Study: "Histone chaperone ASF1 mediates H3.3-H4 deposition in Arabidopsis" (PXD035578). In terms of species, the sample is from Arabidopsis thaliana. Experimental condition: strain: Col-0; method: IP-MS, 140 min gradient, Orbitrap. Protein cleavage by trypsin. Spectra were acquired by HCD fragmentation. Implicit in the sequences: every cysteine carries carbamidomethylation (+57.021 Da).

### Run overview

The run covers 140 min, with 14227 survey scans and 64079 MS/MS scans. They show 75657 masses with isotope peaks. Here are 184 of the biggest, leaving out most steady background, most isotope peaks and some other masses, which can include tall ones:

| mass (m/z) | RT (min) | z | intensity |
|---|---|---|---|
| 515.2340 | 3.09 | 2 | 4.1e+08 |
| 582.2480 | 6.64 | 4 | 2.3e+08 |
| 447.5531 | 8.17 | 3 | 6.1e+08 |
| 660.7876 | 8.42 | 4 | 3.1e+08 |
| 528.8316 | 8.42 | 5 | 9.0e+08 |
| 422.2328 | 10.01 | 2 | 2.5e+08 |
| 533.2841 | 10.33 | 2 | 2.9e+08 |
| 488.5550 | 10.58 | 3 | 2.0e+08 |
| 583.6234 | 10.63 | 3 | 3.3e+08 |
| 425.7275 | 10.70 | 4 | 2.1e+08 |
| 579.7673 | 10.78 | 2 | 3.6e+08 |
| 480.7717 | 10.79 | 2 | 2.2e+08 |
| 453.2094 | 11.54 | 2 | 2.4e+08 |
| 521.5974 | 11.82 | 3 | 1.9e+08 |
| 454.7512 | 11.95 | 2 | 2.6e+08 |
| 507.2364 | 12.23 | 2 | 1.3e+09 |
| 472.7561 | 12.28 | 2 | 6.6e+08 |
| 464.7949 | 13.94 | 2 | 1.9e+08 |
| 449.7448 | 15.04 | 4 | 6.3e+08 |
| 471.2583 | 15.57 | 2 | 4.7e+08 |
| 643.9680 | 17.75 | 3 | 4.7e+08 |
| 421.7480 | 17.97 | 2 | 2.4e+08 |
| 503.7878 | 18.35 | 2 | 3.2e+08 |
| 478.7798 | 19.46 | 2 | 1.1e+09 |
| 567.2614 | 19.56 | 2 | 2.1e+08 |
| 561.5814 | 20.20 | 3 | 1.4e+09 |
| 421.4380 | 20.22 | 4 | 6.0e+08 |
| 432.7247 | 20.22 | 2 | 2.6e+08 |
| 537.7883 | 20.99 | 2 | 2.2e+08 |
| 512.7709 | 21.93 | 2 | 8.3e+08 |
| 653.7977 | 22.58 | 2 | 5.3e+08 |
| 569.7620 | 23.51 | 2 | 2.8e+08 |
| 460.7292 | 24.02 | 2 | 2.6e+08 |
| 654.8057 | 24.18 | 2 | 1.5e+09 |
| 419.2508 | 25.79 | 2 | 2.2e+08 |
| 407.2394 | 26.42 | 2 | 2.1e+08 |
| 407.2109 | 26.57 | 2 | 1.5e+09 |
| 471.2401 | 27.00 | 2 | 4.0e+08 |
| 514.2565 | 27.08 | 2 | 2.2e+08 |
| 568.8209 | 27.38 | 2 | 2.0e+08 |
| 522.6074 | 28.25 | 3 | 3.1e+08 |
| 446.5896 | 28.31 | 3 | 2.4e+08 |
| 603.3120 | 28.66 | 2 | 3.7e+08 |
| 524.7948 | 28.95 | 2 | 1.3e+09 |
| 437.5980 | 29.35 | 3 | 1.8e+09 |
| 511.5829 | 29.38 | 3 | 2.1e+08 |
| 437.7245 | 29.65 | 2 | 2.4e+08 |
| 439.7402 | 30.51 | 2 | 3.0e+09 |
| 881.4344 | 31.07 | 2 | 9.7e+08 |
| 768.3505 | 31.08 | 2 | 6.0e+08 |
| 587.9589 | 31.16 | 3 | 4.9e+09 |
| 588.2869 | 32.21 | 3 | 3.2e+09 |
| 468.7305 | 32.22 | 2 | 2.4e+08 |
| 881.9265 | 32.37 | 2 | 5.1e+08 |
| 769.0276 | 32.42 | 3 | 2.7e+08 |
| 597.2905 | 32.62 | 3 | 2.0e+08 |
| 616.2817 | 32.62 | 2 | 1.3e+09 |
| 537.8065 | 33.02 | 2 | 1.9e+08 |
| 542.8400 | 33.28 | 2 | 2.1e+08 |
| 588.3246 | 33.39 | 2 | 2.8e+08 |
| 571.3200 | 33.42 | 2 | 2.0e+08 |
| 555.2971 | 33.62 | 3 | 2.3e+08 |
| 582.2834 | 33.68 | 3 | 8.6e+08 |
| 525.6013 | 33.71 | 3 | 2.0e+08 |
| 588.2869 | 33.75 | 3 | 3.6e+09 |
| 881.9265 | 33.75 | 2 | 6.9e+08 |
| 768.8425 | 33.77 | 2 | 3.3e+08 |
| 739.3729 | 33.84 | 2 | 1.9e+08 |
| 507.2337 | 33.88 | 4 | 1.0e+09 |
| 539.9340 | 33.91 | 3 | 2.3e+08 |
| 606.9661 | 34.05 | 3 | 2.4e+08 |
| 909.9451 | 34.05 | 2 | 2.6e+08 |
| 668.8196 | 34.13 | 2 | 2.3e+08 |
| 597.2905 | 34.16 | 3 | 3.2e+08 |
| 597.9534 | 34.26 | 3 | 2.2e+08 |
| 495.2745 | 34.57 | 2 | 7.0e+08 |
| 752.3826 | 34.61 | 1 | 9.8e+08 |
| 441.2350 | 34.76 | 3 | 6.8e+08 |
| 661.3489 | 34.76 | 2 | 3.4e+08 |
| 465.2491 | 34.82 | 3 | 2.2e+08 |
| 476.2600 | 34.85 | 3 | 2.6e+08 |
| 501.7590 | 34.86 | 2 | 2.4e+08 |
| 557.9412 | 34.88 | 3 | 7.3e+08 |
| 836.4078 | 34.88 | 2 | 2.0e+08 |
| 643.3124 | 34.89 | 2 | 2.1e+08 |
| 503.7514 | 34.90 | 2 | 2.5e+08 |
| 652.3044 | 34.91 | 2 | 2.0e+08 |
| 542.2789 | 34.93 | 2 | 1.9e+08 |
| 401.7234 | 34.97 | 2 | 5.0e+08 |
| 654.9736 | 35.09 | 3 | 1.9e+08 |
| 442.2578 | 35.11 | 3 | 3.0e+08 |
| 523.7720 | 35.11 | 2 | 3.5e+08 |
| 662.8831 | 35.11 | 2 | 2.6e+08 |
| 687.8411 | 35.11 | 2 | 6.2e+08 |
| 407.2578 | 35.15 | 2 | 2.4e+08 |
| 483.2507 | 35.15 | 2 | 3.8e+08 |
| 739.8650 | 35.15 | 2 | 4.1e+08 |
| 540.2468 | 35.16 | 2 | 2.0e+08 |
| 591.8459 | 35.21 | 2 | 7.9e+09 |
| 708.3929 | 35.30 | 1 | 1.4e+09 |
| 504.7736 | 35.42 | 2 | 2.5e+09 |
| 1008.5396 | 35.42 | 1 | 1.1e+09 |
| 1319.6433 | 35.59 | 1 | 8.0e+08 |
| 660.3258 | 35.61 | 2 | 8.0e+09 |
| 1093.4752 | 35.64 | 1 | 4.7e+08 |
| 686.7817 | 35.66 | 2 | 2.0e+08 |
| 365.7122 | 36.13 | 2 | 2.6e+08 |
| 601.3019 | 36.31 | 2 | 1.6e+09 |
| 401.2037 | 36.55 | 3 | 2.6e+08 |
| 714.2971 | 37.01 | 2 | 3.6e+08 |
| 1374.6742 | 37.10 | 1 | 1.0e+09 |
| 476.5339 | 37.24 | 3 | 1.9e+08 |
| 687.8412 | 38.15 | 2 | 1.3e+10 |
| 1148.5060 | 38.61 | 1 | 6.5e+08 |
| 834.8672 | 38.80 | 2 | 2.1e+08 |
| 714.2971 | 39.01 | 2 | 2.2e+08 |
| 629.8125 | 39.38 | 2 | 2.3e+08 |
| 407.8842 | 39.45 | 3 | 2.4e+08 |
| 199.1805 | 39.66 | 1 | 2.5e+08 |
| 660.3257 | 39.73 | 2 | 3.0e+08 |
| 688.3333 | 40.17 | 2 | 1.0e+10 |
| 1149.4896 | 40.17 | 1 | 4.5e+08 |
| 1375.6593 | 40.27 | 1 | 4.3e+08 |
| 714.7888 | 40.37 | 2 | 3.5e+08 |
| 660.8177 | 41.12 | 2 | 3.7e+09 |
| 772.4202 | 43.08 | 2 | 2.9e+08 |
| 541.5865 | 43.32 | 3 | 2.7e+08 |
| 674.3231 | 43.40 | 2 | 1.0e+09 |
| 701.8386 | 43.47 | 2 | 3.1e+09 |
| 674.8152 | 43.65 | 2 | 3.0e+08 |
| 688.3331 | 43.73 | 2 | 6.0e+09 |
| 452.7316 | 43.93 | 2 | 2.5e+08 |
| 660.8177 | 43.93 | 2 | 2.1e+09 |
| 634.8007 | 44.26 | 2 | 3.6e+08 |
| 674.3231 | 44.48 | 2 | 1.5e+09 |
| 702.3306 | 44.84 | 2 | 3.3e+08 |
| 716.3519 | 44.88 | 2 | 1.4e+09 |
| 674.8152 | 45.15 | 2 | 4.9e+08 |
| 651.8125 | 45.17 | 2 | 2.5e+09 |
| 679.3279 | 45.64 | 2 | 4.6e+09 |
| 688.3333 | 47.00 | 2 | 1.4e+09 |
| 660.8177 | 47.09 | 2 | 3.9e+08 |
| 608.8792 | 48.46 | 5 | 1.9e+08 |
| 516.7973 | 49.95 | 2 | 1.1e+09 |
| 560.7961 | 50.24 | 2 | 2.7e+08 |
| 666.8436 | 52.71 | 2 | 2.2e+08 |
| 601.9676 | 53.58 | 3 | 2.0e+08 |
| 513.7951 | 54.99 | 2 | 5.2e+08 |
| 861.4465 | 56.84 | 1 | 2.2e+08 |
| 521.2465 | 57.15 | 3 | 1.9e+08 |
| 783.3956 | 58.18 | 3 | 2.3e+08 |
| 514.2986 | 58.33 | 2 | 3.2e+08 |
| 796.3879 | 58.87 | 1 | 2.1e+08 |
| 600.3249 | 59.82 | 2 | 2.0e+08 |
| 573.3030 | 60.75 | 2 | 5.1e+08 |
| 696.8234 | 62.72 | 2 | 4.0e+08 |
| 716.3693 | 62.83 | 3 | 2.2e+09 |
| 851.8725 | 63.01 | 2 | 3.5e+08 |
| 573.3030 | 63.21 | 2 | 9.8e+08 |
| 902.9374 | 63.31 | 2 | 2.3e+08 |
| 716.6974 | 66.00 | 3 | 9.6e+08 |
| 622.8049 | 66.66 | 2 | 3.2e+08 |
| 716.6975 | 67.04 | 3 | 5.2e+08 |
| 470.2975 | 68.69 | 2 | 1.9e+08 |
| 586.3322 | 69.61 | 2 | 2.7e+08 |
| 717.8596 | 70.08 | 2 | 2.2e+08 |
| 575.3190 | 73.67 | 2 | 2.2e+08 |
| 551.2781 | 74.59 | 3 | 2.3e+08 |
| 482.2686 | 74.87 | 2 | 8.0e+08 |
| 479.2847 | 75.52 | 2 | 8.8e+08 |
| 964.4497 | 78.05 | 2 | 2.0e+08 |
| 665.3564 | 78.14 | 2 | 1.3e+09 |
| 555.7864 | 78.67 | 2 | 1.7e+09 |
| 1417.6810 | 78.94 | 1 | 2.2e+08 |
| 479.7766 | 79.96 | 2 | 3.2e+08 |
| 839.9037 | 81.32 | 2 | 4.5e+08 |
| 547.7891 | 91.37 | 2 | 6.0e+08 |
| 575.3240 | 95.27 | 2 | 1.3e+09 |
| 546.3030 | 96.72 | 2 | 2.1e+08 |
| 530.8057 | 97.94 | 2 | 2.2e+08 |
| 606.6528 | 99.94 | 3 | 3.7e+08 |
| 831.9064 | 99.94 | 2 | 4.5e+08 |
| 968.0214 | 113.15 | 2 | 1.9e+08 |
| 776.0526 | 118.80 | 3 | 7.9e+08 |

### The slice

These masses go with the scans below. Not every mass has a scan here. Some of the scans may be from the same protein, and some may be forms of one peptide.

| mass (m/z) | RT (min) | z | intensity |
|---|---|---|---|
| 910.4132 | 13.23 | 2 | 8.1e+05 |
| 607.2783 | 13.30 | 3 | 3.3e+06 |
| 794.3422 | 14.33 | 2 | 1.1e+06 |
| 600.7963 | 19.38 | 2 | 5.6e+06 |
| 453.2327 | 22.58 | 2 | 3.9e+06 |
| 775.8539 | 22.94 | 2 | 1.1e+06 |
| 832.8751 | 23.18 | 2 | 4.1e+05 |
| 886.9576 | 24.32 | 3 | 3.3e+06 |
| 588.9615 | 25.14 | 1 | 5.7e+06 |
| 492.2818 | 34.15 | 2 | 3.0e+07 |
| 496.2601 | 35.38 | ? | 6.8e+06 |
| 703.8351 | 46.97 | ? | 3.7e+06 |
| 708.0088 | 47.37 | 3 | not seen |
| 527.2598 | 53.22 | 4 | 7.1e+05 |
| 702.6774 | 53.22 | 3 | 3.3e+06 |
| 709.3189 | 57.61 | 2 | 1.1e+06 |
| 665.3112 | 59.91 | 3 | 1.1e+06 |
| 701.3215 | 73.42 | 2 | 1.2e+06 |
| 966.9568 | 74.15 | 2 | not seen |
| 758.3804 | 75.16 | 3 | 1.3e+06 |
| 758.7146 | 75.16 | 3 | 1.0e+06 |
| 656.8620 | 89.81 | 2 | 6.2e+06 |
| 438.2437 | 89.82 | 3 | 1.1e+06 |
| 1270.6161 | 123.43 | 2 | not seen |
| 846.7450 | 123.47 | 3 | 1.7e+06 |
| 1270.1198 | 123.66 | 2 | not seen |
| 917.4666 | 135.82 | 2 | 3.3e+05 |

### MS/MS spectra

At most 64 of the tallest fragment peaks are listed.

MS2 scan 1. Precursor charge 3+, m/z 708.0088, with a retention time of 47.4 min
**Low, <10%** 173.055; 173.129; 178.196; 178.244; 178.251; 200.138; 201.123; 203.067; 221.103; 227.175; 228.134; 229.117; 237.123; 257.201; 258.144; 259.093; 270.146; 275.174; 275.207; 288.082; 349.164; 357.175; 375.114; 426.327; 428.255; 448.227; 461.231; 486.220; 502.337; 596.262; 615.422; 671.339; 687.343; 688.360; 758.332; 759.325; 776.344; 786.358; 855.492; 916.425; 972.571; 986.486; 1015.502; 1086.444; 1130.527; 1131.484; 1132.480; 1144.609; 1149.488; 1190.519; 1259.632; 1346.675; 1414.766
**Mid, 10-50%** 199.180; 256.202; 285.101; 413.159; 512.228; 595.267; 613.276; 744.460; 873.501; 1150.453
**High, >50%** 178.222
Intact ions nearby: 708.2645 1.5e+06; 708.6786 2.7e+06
Candidate sequences:
- M(+15.99)HQVTYSDGDVEELNLKK, probability 99%
From: Sister chromatid cohesion protein PDS5 homolog E (PDS5E, Q9S9P0)
Peak identities:
873.501 → y7
1150.453 → b10
413.159 → b3
595.267 → b5-H2O
512.228 → b4
285.101 → b2
613.276 → b5
744.460 → y6
615.422 → y5
275.207 → y2
221.103 → b2-CH4SO
1346.675 → y12
776.344 → b6
502.337 → y4
972.571 → y8
1086.444 → b10-CH4SO
758.332 → b6-H2O
349.164 → b3-CH4SO
375.114 → SDGD internal
1144.609 → y10
1259.632 → y11
855.492 → y7-H2O
448.227 → b4-CH4SO
486.220 → EELN internal
357.175 → ELN internal
288.082 → DGD internal
428.255 → y7-H2O^2

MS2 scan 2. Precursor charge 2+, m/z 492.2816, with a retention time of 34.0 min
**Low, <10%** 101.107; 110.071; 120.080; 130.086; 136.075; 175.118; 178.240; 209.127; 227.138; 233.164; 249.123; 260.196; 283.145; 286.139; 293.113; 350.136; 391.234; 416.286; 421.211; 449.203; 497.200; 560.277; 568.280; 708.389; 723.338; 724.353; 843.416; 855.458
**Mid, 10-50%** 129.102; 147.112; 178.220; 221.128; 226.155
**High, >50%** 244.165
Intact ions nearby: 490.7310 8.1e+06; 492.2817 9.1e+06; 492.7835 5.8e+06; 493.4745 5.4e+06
Candidate sequences:
- KFYEGVIK, probability 99%
From: Sister chromatid cohesion protein PDS5 homolog E (PDS5E, Q9S9P0)
Peak identities:
129.102 → y1-H2O
147.112 → y1
130.086 → y1-NH3
120.080 → Imm-F
136.075 → Imm-Y
855.458 → y7
708.389 → y6
260.196 → y2
416.286 → y4
101.107 → a1
568.280 → b4

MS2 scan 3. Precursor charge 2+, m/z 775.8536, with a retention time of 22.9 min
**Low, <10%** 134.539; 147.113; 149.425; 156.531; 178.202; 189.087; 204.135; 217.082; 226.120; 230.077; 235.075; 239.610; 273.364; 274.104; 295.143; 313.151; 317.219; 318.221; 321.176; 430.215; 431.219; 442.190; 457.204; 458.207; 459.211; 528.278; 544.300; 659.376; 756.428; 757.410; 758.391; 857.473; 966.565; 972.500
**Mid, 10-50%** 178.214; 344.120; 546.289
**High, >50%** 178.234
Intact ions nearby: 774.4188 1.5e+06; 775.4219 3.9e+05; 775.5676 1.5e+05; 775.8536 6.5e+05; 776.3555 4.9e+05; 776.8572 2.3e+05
Candidate sequences:
- SEGASM(+15.99)DTPIPQSSK, probability 99%
From: Sister chromatid cohesion protein PDS5 homolog E (PDS5E, Q9S9P0)
Peak identities:
546.289 → y5
756.428 → y7
274.104 → b3
217.082 → b2
321.176 → y3
972.500 → y9
147.113 → y1
528.278 → y5-H2O
857.473 → y8
659.376 → y6
313.151 → PQS internal
189.087 → a2

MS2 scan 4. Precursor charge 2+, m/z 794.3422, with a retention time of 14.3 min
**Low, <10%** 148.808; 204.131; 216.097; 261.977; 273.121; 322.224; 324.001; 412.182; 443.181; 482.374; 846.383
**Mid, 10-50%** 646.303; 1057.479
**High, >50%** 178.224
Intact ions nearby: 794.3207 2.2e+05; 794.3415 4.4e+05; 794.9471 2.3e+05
Candidate sequences:
- TNGEEPNAEPETDGK, probability 90%
From: Sister chromatid cohesion protein PDS5 homolog E (PDS5E, Q9S9P0)
Peak identities:
646.303 → y6
1057.479 → y10
216.097 → b2
846.383 → y8
412.182 → EPNA internal
273.121 → b3

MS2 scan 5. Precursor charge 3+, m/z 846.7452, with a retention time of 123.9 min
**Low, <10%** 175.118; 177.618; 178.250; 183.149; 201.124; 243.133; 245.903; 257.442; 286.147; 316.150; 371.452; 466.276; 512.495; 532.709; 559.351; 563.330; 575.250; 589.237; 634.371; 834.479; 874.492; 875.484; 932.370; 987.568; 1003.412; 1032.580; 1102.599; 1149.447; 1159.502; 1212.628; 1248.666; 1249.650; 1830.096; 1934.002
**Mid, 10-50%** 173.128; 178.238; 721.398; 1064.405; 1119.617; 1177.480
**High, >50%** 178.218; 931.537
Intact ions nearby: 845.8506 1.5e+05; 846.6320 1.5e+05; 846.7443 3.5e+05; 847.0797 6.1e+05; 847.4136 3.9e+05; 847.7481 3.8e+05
Candidate sequences:
- SSASEDKEDDLLESTPLSAFIQR, probability 99%
From: Sister chromatid cohesion protein PDS5 homolog E (PDS5E, Q9S9P0)
Peak identities:
931.537 → y8
1177.480 → b11
1064.405 → b10
721.398 → y6
173.128 → LS-CO internal
1119.617 → y10
1102.599 → y10-NH3
201.124 → LS internal
634.371 → y5
466.276 → y8^2
1032.580 → y9
1248.666 → y11
834.479 → y7
563.330 → y4
175.118 → y1
589.237 → b11^2
243.133 → LE internal
286.147 → y2-NH3
532.709 → b10^2

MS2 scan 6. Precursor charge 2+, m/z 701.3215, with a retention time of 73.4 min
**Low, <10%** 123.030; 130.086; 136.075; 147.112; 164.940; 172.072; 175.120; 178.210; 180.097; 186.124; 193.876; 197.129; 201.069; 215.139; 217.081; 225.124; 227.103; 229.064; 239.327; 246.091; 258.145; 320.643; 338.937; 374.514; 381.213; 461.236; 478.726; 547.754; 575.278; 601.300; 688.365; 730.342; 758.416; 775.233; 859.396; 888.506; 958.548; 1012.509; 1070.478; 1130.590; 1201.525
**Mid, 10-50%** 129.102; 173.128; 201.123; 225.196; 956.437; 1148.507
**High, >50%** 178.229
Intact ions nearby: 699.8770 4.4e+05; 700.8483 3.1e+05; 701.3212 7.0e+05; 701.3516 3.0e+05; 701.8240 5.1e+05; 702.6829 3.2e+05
Candidate sequences:
- SLMNPEEGYSFK, probability 99%
From: Sister chromatid cohesion protein PDS5 homolog E (PDS5E, Q9S9P0)
Peak identities:
956.437 → y8
173.128 → a2
201.123 → b2
129.102 → y1-H2O
601.300 → y5
147.112 → y1
1201.525 → y10
478.726 → y8^2
136.075 → Imm-Y
730.342 → y6
1070.478 → y9
381.213 → y3
130.086 → y1-NH3
859.396 → y7

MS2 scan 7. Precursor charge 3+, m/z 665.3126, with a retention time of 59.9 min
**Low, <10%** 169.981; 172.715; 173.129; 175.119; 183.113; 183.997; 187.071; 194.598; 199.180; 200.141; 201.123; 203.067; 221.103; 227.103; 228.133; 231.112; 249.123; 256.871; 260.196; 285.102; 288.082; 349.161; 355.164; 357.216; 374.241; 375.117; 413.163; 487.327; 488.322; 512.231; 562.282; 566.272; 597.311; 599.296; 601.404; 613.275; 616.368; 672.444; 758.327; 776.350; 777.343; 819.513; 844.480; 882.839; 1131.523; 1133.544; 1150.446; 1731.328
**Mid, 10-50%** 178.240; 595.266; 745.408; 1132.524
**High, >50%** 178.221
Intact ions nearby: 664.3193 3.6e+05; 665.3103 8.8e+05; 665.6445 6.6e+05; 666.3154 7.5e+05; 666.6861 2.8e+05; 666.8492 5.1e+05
Relative to scan 1, this peptide measures about 128.09 Da lighter. The peaks in common include scan 1's b2, b3, b4, b5, b6 and b10. Moved by the same mass: scan 1's y4 to 374.241 (y3 here), y5 to 487.327 (y4 here), y6 to 616.368 (y5 here), y7 to 745.408 (y6 here), y8 to 844.480 (y7 here).
Candidate sequences:
- M(+15.99)HQVTYSDGDVEELNLK, probability 99%
From: Sister chromatid cohesion protein PDS5 homolog E (PDS5E, Q9S9P0)
Peak identities:
745.408 → y6
595.266 → b5-H2O
285.102 → b2
512.231 → b4
487.327 → y4
374.241 → y3
1150.446 → b10
616.368 → y5
413.163 → b3
613.275 → b5
758.327 → b6-H2O
776.350 → b6
349.161 → b3-CH4SO
221.103 → b2-CH4SO
844.480 → y7
375.117 → SDGD internal
357.216 → y3-NH3
288.082 → DGD internal
566.272 → y10^2
260.196 → y2

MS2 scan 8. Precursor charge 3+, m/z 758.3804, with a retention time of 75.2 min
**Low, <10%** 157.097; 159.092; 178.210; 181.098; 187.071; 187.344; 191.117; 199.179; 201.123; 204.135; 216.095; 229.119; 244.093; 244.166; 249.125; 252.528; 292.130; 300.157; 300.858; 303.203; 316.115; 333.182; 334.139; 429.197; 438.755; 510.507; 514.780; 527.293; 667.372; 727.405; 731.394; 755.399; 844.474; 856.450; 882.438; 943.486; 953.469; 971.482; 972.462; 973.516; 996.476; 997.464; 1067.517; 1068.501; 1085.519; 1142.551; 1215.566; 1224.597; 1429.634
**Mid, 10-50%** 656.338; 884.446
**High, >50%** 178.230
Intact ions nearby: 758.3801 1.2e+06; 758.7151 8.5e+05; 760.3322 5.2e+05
Candidate sequences:
- RIAGEEVESNTNELGEELVGK, probability 99%
From: Sister chromatid cohesion protein PDS5 homolog E (PDS5E, Q9S9P0)
Peak identities:
656.338 → b6
884.446 → b8
731.394 → y7
755.399 → b7
204.135 → y2
1068.501 → b10-NH3
844.474 → y8
1085.519 → b10
971.482 → b9
1067.517 → b10-H2O
300.157 → ELG internal
856.450 → a8
303.203 → y3
973.516 → y9
316.115 → GEE internal
727.405 → a7
527.293 → b5
1429.634 → b13
943.486 → a9
953.469 → b9-H2O
429.197 → ELGE internal
191.117 → b4-NH3^2

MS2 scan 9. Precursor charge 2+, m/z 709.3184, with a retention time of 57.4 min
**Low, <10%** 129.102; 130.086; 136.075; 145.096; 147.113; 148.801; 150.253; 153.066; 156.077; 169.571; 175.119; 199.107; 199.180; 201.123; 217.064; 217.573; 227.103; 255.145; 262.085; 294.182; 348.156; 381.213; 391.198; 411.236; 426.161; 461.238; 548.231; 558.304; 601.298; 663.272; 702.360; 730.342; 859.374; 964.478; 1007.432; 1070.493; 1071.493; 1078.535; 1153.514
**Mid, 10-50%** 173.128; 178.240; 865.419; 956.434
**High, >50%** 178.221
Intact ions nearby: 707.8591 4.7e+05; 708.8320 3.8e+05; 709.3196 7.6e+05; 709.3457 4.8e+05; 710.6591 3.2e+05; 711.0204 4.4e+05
Relative to scan 6, the neutral mass is about 15.99 Da heavier. Shared peaks include scan 6's b2, y1, y3, y5, y6 and y8.
Candidate sequences:
- SLM(+15.99)NPEEGYSFK, probability 99%
From: Sister chromatid cohesion protein PDS5 homolog E (PDS5E, Q9S9P0)
Peak identities:
956.434 → y8
173.128 → a2
730.342 → y6
147.113 → y1
601.298 → y5
129.102 → y1-H2O
201.123 → b2
381.213 → y3
348.156 → b3
859.374 → y7
1153.514 → y10-CH4SO
294.182 → y2
130.086 → y1-NH3
136.075 → Imm-Y

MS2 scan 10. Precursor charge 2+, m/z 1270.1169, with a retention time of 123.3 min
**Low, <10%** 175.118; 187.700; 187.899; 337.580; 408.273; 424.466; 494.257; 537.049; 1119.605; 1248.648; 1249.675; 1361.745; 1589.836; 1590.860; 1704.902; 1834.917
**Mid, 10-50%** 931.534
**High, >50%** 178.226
Candidate sequences:
- SSASEDKEDDLLESTPLSAFIQR picked at isotope +1, probability 90%
From: Sister chromatid cohesion protein PDS5 homolog E (PDS5E, Q9S9P0)
Peak identities:
931.534 → y8
1248.648 → y11
1119.605 → y10
1361.745 → y12
1589.836 → y14
1704.902 → y15
175.118 → y1

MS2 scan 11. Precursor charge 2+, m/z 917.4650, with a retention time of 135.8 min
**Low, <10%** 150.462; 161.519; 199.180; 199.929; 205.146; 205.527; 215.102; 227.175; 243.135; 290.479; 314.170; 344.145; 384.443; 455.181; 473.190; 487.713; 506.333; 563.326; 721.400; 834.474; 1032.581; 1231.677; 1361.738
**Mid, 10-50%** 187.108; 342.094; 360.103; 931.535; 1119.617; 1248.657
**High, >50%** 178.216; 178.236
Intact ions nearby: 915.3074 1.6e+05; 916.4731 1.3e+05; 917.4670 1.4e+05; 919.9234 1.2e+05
Compared with scan 5, the neutral mass is about 704.30 Da lighter. Recurring here: that scan's y4, y6, y7, y8, y9, y10 and y11. Moved by the same mass: that scan's b10 to 360.103 (b3 here), b11 to 473.190 (b4 here).
Candidate sequences:
- EDDLLESTPLSAFIQR, probability 99%
From: Sister chromatid cohesion protein PDS5 homolog E (PDS5E, Q9S9P0)
Peak identities:
931.535 → y8
1119.617 → y10
1248.657 → y11
342.094 → b3-H2O
360.103 → b3
1032.581 → y9
1361.738 → y12
344.145 → DDL internal
721.400 → y6
563.326 → y4
834.474 → y7
473.190 → b4
455.181 → b4-H2O

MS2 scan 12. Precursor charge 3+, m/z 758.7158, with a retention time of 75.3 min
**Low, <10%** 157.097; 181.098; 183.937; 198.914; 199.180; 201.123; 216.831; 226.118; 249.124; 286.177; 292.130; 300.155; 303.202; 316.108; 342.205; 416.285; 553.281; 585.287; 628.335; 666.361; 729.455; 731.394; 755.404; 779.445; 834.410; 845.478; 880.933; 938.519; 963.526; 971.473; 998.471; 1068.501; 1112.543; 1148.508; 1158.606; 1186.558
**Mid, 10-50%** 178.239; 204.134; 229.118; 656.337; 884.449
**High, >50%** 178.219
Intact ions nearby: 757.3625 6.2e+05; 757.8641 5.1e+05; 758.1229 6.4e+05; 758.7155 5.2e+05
Candidate sequences:
- RIAGEEVESNTNELGEELVGK picked at isotope +1, probability 90%
From: Sister chromatid cohesion protein PDS5 homolog E (PDS5E, Q9S9P0)
Peak identities:
656.337 → b6
884.449 → b8
204.134 → y2
755.404 → b7
731.394 → y7
971.473 → b9
1068.501 → b10-NH3
416.285 → y4
303.202 → y3
1186.558 → b11
300.155 → ELG internal
286.177 → y3-NH3

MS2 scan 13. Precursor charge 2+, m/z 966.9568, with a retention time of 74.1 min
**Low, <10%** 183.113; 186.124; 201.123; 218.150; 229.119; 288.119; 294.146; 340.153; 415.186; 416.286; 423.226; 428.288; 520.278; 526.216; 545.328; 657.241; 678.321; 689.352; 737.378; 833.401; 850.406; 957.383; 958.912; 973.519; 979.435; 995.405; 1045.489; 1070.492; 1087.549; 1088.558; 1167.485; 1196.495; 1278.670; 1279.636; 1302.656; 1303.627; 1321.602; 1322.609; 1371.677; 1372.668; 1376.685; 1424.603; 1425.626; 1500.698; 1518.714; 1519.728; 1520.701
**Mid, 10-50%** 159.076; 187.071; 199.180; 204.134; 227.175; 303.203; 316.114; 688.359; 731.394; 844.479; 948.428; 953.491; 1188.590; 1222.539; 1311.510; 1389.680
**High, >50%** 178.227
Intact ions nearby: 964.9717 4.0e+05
Against scan 8, this peptide measures about 340.22 Da lighter. The peaks in common include scan 8's y2, y3, y7, y8 and y9. Shifted by that mass: that scan's b5 to 187.071 (b2 here), b6 to 316.114 (b3 here), b7 to 415.186 (b4 here).
Candidate sequences:
- GEEVESNTNELGEELVGK, probability 99%
From: Sister chromatid cohesion protein PDS5 homolog E (PDS5E, Q9S9P0)
Peak identities:
187.071 → b2
316.114 → b3
204.134 → y2
731.394 → y7
1389.680 → y13
844.479 → y8
159.076 → a2
1188.590 → y11
303.203 → y3
1519.728 → y14 13C
416.286 → y4
201.123 → EV-CO internal
1088.558 → y10 13C
1087.549 → y10
526.216 → b5-H2O
186.124 → y2-H2O
229.119 → EV internal
1302.656 → y12
973.519 → y9
1518.714 → y14
545.328 → y5
415.186 → b4
1372.668 → y13-NH3
288.119 → a3
1500.698 → y14-H2O
1371.677 → y13-H2O

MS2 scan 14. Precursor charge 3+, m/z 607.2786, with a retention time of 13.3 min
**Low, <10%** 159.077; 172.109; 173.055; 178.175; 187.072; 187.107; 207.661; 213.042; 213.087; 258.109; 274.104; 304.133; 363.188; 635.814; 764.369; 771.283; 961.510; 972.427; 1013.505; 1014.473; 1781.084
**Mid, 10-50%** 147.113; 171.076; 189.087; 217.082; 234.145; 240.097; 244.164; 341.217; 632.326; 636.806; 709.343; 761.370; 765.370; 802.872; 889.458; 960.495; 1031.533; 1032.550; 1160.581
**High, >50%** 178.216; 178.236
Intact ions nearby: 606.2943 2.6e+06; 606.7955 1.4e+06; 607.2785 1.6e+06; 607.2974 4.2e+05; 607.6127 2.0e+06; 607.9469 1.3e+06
Candidate sequences:
- TDGEEQEAAKEPTAESK, probability 99%
From: Sister chromatid cohesion protein PDS5 homolog E (PDS5E, Q9S9P0)
Peak identities:
632.326 → y6
234.145 → y2
217.082 → b2
189.087 → a2
1031.533 → y10
889.458 → y8
960.495 → y9
1160.581 → y11
761.370 → y7
709.343 → y13^2
147.113 → y1
635.814 → y12-H2O^2
363.188 → y3
274.104 → b3
771.283 → b7-H2O

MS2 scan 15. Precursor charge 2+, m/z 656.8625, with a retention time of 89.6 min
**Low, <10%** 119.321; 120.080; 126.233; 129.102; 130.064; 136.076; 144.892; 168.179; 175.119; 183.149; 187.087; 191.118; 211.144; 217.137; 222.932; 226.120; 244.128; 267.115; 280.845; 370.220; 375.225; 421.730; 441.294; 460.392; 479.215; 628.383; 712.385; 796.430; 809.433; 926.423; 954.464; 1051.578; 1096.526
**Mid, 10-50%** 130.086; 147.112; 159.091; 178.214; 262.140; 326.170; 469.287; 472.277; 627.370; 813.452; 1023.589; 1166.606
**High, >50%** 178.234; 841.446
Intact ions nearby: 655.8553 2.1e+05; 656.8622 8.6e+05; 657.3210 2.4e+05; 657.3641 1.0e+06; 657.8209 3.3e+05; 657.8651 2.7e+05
Candidate sequences:
- RVNVWWPLDK, probability 99%
From: Sister chromatid cohesion protein PDS5 homolog E (PDS5E, Q9S9P0)
Peak identities:
841.446 → b6
813.452 → a6
472.277 → y4
262.140 → y2
159.091 → Imm-W
1023.589 → a8
1166.606 → b9
147.112 → y1
326.170 → PLD internal
469.287 → b4
130.086 → y1-NH3
129.102 → y1-H2O
1051.578 → b8
441.294 → a4
244.128 → y2-H2O
375.225 → y3
370.220 → b3

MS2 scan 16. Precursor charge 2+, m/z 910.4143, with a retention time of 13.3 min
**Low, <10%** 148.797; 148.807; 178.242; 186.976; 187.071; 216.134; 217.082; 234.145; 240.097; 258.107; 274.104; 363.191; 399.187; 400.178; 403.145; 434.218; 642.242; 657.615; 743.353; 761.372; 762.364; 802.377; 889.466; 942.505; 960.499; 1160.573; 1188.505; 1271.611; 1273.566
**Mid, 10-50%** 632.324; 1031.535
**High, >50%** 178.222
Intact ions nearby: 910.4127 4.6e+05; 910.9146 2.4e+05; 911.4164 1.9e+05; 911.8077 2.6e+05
The same neutral mass as scan 14, in a different charge state and at about the same time. The peaks in common include scan 14's y2, y3, y6, y7, y8, y9, y10 and y11.
Candidate sequences:
- TDGEEQEAAKEPTAESK, probability 99%
From: Sister chromatid cohesion protein PDS5 homolog E (PDS5E, Q9S9P0)
Peak identities:
632.324 → y6
1031.535 → y10
234.145 → y2
960.499 → y9
1160.573 → y11
743.353 → y7-H2O
187.071 → GE internal
889.466 → y8
1188.505 → b11
274.104 → b3
258.107 → EQ internal
217.082 → b2
802.377 → y15^2
363.191 → y3
434.218 → y4
942.505 → y9-H2O
399.187 → EPTA internal
642.242 → b6-H2O
1271.611 → y12-NH3
761.372 → y7
403.145 → b4
216.134 → y2-H2O
240.097 → EQ-H2O internal

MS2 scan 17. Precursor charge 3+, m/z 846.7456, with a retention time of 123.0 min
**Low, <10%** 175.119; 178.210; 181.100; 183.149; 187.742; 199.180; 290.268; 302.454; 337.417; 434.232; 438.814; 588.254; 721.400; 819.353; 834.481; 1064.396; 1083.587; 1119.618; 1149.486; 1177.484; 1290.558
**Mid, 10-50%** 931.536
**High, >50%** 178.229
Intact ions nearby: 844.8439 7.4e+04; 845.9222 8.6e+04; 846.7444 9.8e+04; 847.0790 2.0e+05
Same precursor as scan 5. The peaks in common include scan 5's b10, b11, y1, y6, y7, y8 and y10.
Candidate sequences:
- SSASEDKEDDLLESTPLSAFIQR, probability 90%
From: Sister chromatid cohesion protein PDS5 homolog E (PDS5E, Q9S9P0)
Peak identities:
931.536 → y8
1177.484 → b11
721.400 → y6
1064.396 → b10
834.481 → y7
1119.618 → y10
1149.486 → a11
1290.558 → b12
175.119 → y1

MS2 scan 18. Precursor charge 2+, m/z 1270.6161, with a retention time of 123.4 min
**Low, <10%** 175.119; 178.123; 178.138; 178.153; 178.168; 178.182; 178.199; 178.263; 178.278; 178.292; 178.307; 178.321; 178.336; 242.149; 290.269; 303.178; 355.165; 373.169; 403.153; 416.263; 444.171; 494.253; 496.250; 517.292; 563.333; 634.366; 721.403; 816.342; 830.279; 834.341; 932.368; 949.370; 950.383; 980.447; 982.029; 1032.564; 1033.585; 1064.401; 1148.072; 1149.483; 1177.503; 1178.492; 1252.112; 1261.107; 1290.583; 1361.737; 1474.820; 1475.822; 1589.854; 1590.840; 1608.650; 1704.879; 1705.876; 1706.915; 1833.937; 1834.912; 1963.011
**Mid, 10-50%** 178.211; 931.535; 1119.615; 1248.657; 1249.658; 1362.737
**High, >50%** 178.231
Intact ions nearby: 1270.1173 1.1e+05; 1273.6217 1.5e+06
Candidate sequences:
- SSASEDKEDDLLESTPLSAFIQR picked at isotope +2, probability 99%
From: Sister chromatid cohesion protein PDS5 homolog E (PDS5E, Q9S9P0)
Peak identities:
931.535 → y8
1249.658 → y11 13C
1119.615 → y10
1362.737 → y12 13C
1248.657 → y11
1475.822 → y13 13C
1361.737 → y12
1705.876 → y15 13C
1474.820 → y13
1064.401 → b10
1261.107 → prec-NH3^2
1032.564 → y9
1704.879 → y15
175.119 → y1
834.341 → b8
1589.854 → y14
416.263 → y3
949.370 → b9
1833.937 → y16
563.333 → y4
721.403 → y6
816.342 → b8-H2O
634.366 → y5
1149.483 → a11
1177.503 → b11
1290.583 → b12
303.178 → y2
373.169 → EDK internal
444.171 → b5-H2O

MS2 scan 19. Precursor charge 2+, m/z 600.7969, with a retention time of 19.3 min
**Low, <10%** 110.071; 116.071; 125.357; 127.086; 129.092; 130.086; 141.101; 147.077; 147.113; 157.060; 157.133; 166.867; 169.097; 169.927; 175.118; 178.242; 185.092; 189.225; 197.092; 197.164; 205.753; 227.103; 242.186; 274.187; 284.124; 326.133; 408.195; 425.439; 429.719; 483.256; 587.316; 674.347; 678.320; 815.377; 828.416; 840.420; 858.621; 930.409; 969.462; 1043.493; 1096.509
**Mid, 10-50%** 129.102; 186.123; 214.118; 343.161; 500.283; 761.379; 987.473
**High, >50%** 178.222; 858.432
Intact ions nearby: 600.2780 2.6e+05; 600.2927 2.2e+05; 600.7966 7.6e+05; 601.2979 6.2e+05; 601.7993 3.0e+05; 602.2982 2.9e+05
Candidate sequences:
- NVEPSSSPEVR, probability 99%
From: Sister chromatid cohesion protein PDS5 homolog E (PDS5E, Q9S9P0)
Peak identities:
858.432 → y8
186.123 → a2
214.118 → b2
987.473 → y9
761.379 → y7
500.283 → y4
343.161 → b3
274.187 → y2
674.347 → y6
175.118 → y1
587.316 → y5
969.462 → y9-H2O
483.256 → y4-NH3
197.092 → b2-NH3
840.420 → y8-H2O
429.719 → y8^2
326.133 → b3-NH3
185.092 → PS internal
227.103 → EP internal

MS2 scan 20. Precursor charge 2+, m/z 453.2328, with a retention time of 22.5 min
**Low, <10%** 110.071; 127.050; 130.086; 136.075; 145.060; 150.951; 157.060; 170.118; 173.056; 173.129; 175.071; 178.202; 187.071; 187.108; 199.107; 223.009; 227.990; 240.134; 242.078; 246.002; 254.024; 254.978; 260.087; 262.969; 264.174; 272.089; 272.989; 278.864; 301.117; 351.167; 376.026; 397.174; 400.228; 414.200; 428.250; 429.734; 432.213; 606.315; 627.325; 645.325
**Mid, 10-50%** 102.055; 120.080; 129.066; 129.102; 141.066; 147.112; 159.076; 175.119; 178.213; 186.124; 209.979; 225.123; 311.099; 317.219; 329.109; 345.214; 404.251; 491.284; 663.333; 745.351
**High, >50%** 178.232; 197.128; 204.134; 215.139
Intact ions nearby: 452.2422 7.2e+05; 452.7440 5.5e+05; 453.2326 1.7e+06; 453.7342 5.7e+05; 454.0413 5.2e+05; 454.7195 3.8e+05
Candidate sequences:
- ELGDSSLGK, probability 99%
From: Sister chromatid cohesion protein PDS5 homolog E (PDS5E, Q9S9P0)
Peak identities:
215.139 → a2
204.134 → y2
663.333 → y7
129.102 → y1-H2O
491.284 → y5
225.123 → b2-H2O
317.219 → y3
147.112 → y1
404.251 → y4
102.055 → a1
186.124 → y2-H2O
606.315 → y6
130.086 → y1-NH3
645.325 → y7-H2O
397.174 → b4-H2O
260.087 → GDS internal
187.108 → y2-NH3
242.078 → GDS-H2O internal

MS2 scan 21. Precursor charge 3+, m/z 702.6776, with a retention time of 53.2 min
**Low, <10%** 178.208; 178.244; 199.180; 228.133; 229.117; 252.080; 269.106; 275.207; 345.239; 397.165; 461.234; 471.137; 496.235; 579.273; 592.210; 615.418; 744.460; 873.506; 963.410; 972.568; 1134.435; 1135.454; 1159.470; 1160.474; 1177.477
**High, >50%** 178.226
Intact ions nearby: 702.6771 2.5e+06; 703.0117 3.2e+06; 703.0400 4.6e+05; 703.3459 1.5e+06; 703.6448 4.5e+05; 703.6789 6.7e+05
Against scan 1, this peptide measures about 15.99 Da lighter. The peaks in common include scan 1's y2, y5, y6, y7 and y8. Moved by the same mass: that scan's b2 to 269.106, b3 to 397.165, b4 to 496.235.
Candidate sequences:
- MHQVTYSDGDVEELNLKK, probability 90%
From: Sister chromatid cohesion protein PDS5 homolog E (PDS5E, Q9S9P0)
Peak identities:
269.106 → b2
873.506 → y7
397.165 → b3
972.568 → y8
496.235 → b4
579.273 → b5-H2O
275.207 → y2
744.460 → y6
615.418 → y5

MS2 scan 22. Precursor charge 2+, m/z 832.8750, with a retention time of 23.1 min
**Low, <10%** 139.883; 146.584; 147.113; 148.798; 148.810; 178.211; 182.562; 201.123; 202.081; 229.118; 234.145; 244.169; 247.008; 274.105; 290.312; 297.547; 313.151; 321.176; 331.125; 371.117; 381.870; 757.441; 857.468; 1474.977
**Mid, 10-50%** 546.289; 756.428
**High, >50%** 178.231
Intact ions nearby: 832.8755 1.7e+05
Relative to scan 3, the neutral mass is about 114.04 Da heavier. The peaks in common include scan 3's y1, y3, y5, y7 and y8. Moved by the same mass: that scan's b2 to 331.125 (b3 here).
Candidate sequences:
- NSEGASM(+15.99)DTPIPQSSK, probability 99%
From: Sister chromatid cohesion protein PDS5 homolog E (PDS5E, Q9S9P0)
Peak identities:
546.289 → y5
756.428 → y7
321.176 → y3
202.081 → b2
857.468 → y8
371.117 → b4-NH3
234.145 → y2
331.125 → b3
274.105 → SEG internal
147.113 → y1
313.151 → PQS internal

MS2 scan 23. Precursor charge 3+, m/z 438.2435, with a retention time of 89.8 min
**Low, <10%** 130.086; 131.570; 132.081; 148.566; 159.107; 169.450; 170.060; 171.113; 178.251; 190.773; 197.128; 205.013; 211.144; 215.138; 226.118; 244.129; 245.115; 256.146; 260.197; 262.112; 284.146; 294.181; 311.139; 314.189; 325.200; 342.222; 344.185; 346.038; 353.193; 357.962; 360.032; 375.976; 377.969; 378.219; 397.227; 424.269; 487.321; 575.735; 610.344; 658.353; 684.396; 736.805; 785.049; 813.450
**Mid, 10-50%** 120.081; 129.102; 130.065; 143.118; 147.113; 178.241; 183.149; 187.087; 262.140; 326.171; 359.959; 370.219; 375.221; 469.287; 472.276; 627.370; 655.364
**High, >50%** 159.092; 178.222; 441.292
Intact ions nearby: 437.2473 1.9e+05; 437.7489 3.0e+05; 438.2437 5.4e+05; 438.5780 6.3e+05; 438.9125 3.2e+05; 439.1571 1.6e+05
Same neutral mass as scan 15, in a different charge state and at about the same time. Recurring here: scan 15's b3, b4, y1, y2, y3 and y4.
Candidate sequences:
- RVNVWWPLDK, probability 99%
From: Sister chromatid cohesion protein PDS5 homolog E (PDS5E, Q9S9P0)
Peak identities:
159.092 → Imm-W
441.292 → a4
627.370 → a5
472.276 → y4
469.287 → b4
370.219 → b3
262.140 → y2
147.113 → y1
655.364 → b5
120.081 → b2-NH3^2
183.149 → PL-CO internal
326.171 → PLD internal
375.221 → y3
129.102 → y1-H2O
130.086 → y1-NH3
353.193 → b3-NH3
658.353 → y5
342.222 → a3
211.144 → PL internal
245.115 → y2-NH3
244.129 → y2-H2O

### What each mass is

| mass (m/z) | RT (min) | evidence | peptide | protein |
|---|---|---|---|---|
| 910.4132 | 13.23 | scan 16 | TDGEEQEAAKEPTAESK | PDS5E |
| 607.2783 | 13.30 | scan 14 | TDGEEQEAAKEPTAESK | PDS5E |
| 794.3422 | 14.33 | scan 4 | TNGEEPNAEPETDGK | PDS5E |
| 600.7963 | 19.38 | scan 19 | NVEPSSSPEVR | PDS5E |
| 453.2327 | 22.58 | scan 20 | ELGDSSLGK | PDS5E |
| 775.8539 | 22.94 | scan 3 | SEGASM(+15.99)DTPIPQSSK | PDS5E |
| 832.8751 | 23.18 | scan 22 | NSEGASM(+15.99)DTPIPQSSK | PDS5E |
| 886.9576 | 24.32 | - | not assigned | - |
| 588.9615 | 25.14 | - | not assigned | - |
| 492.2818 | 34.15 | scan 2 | KFYEGVIK | PDS5E |
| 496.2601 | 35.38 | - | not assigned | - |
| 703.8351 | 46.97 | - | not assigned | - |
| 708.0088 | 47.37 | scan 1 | M(+15.99)HQVTYSDGDVEELNLKK | PDS5E |
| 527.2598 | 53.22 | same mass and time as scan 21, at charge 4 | MHQVTYSDGDVEELNLKK | PDS5E |
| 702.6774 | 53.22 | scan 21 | MHQVTYSDGDVEELNLKK | PDS5E |
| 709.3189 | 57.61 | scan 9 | SLM(+15.99)NPEEGYSFK | PDS5E |
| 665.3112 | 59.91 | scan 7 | M(+15.99)HQVTYSDGDVEELNLK | PDS5E |
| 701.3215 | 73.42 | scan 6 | SLMNPEEGYSFK | PDS5E |
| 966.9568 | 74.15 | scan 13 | GEEVESNTNELGEELVGK | PDS5E |
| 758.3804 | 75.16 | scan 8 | RIAGEEVESNTNELGEELVGK | PDS5E |
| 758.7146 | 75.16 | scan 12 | RIAGEEVESNTNELGEELVGK picked at isotope +1 | PDS5E |
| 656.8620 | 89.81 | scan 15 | RVNVWWPLDK | PDS5E |
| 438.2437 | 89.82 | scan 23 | RVNVWWPLDK | PDS5E |
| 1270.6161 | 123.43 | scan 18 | SSASEDKEDDLLESTPLSAFIQR picked at isotope +2 | PDS5E |
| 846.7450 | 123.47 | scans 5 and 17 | SSASEDKEDDLLESTPLSAFIQR | PDS5E |
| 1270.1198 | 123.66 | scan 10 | SSASEDKEDDLLESTPLSAFIQR picked at isotope +1 | PDS5E |
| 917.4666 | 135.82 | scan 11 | EDDLLESTPLSAFIQR | PDS5E |

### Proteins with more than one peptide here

- Scans 1, 2, 3, 4, 5, 6, 7, 8, 9, 10, 11, 12, 13, 14, 15, 16, 17, 18, 19, 20, 21, 22 and 23: 15 peptides of Sister chromatid cohesion protein PDS5 homolog E (PDS5E, Q9S9P0). These scans cover residues 352-363, 374-382, 511-526, 554-592, 600-617, 627-649, 661-671 and 791-822 of its 990 residues.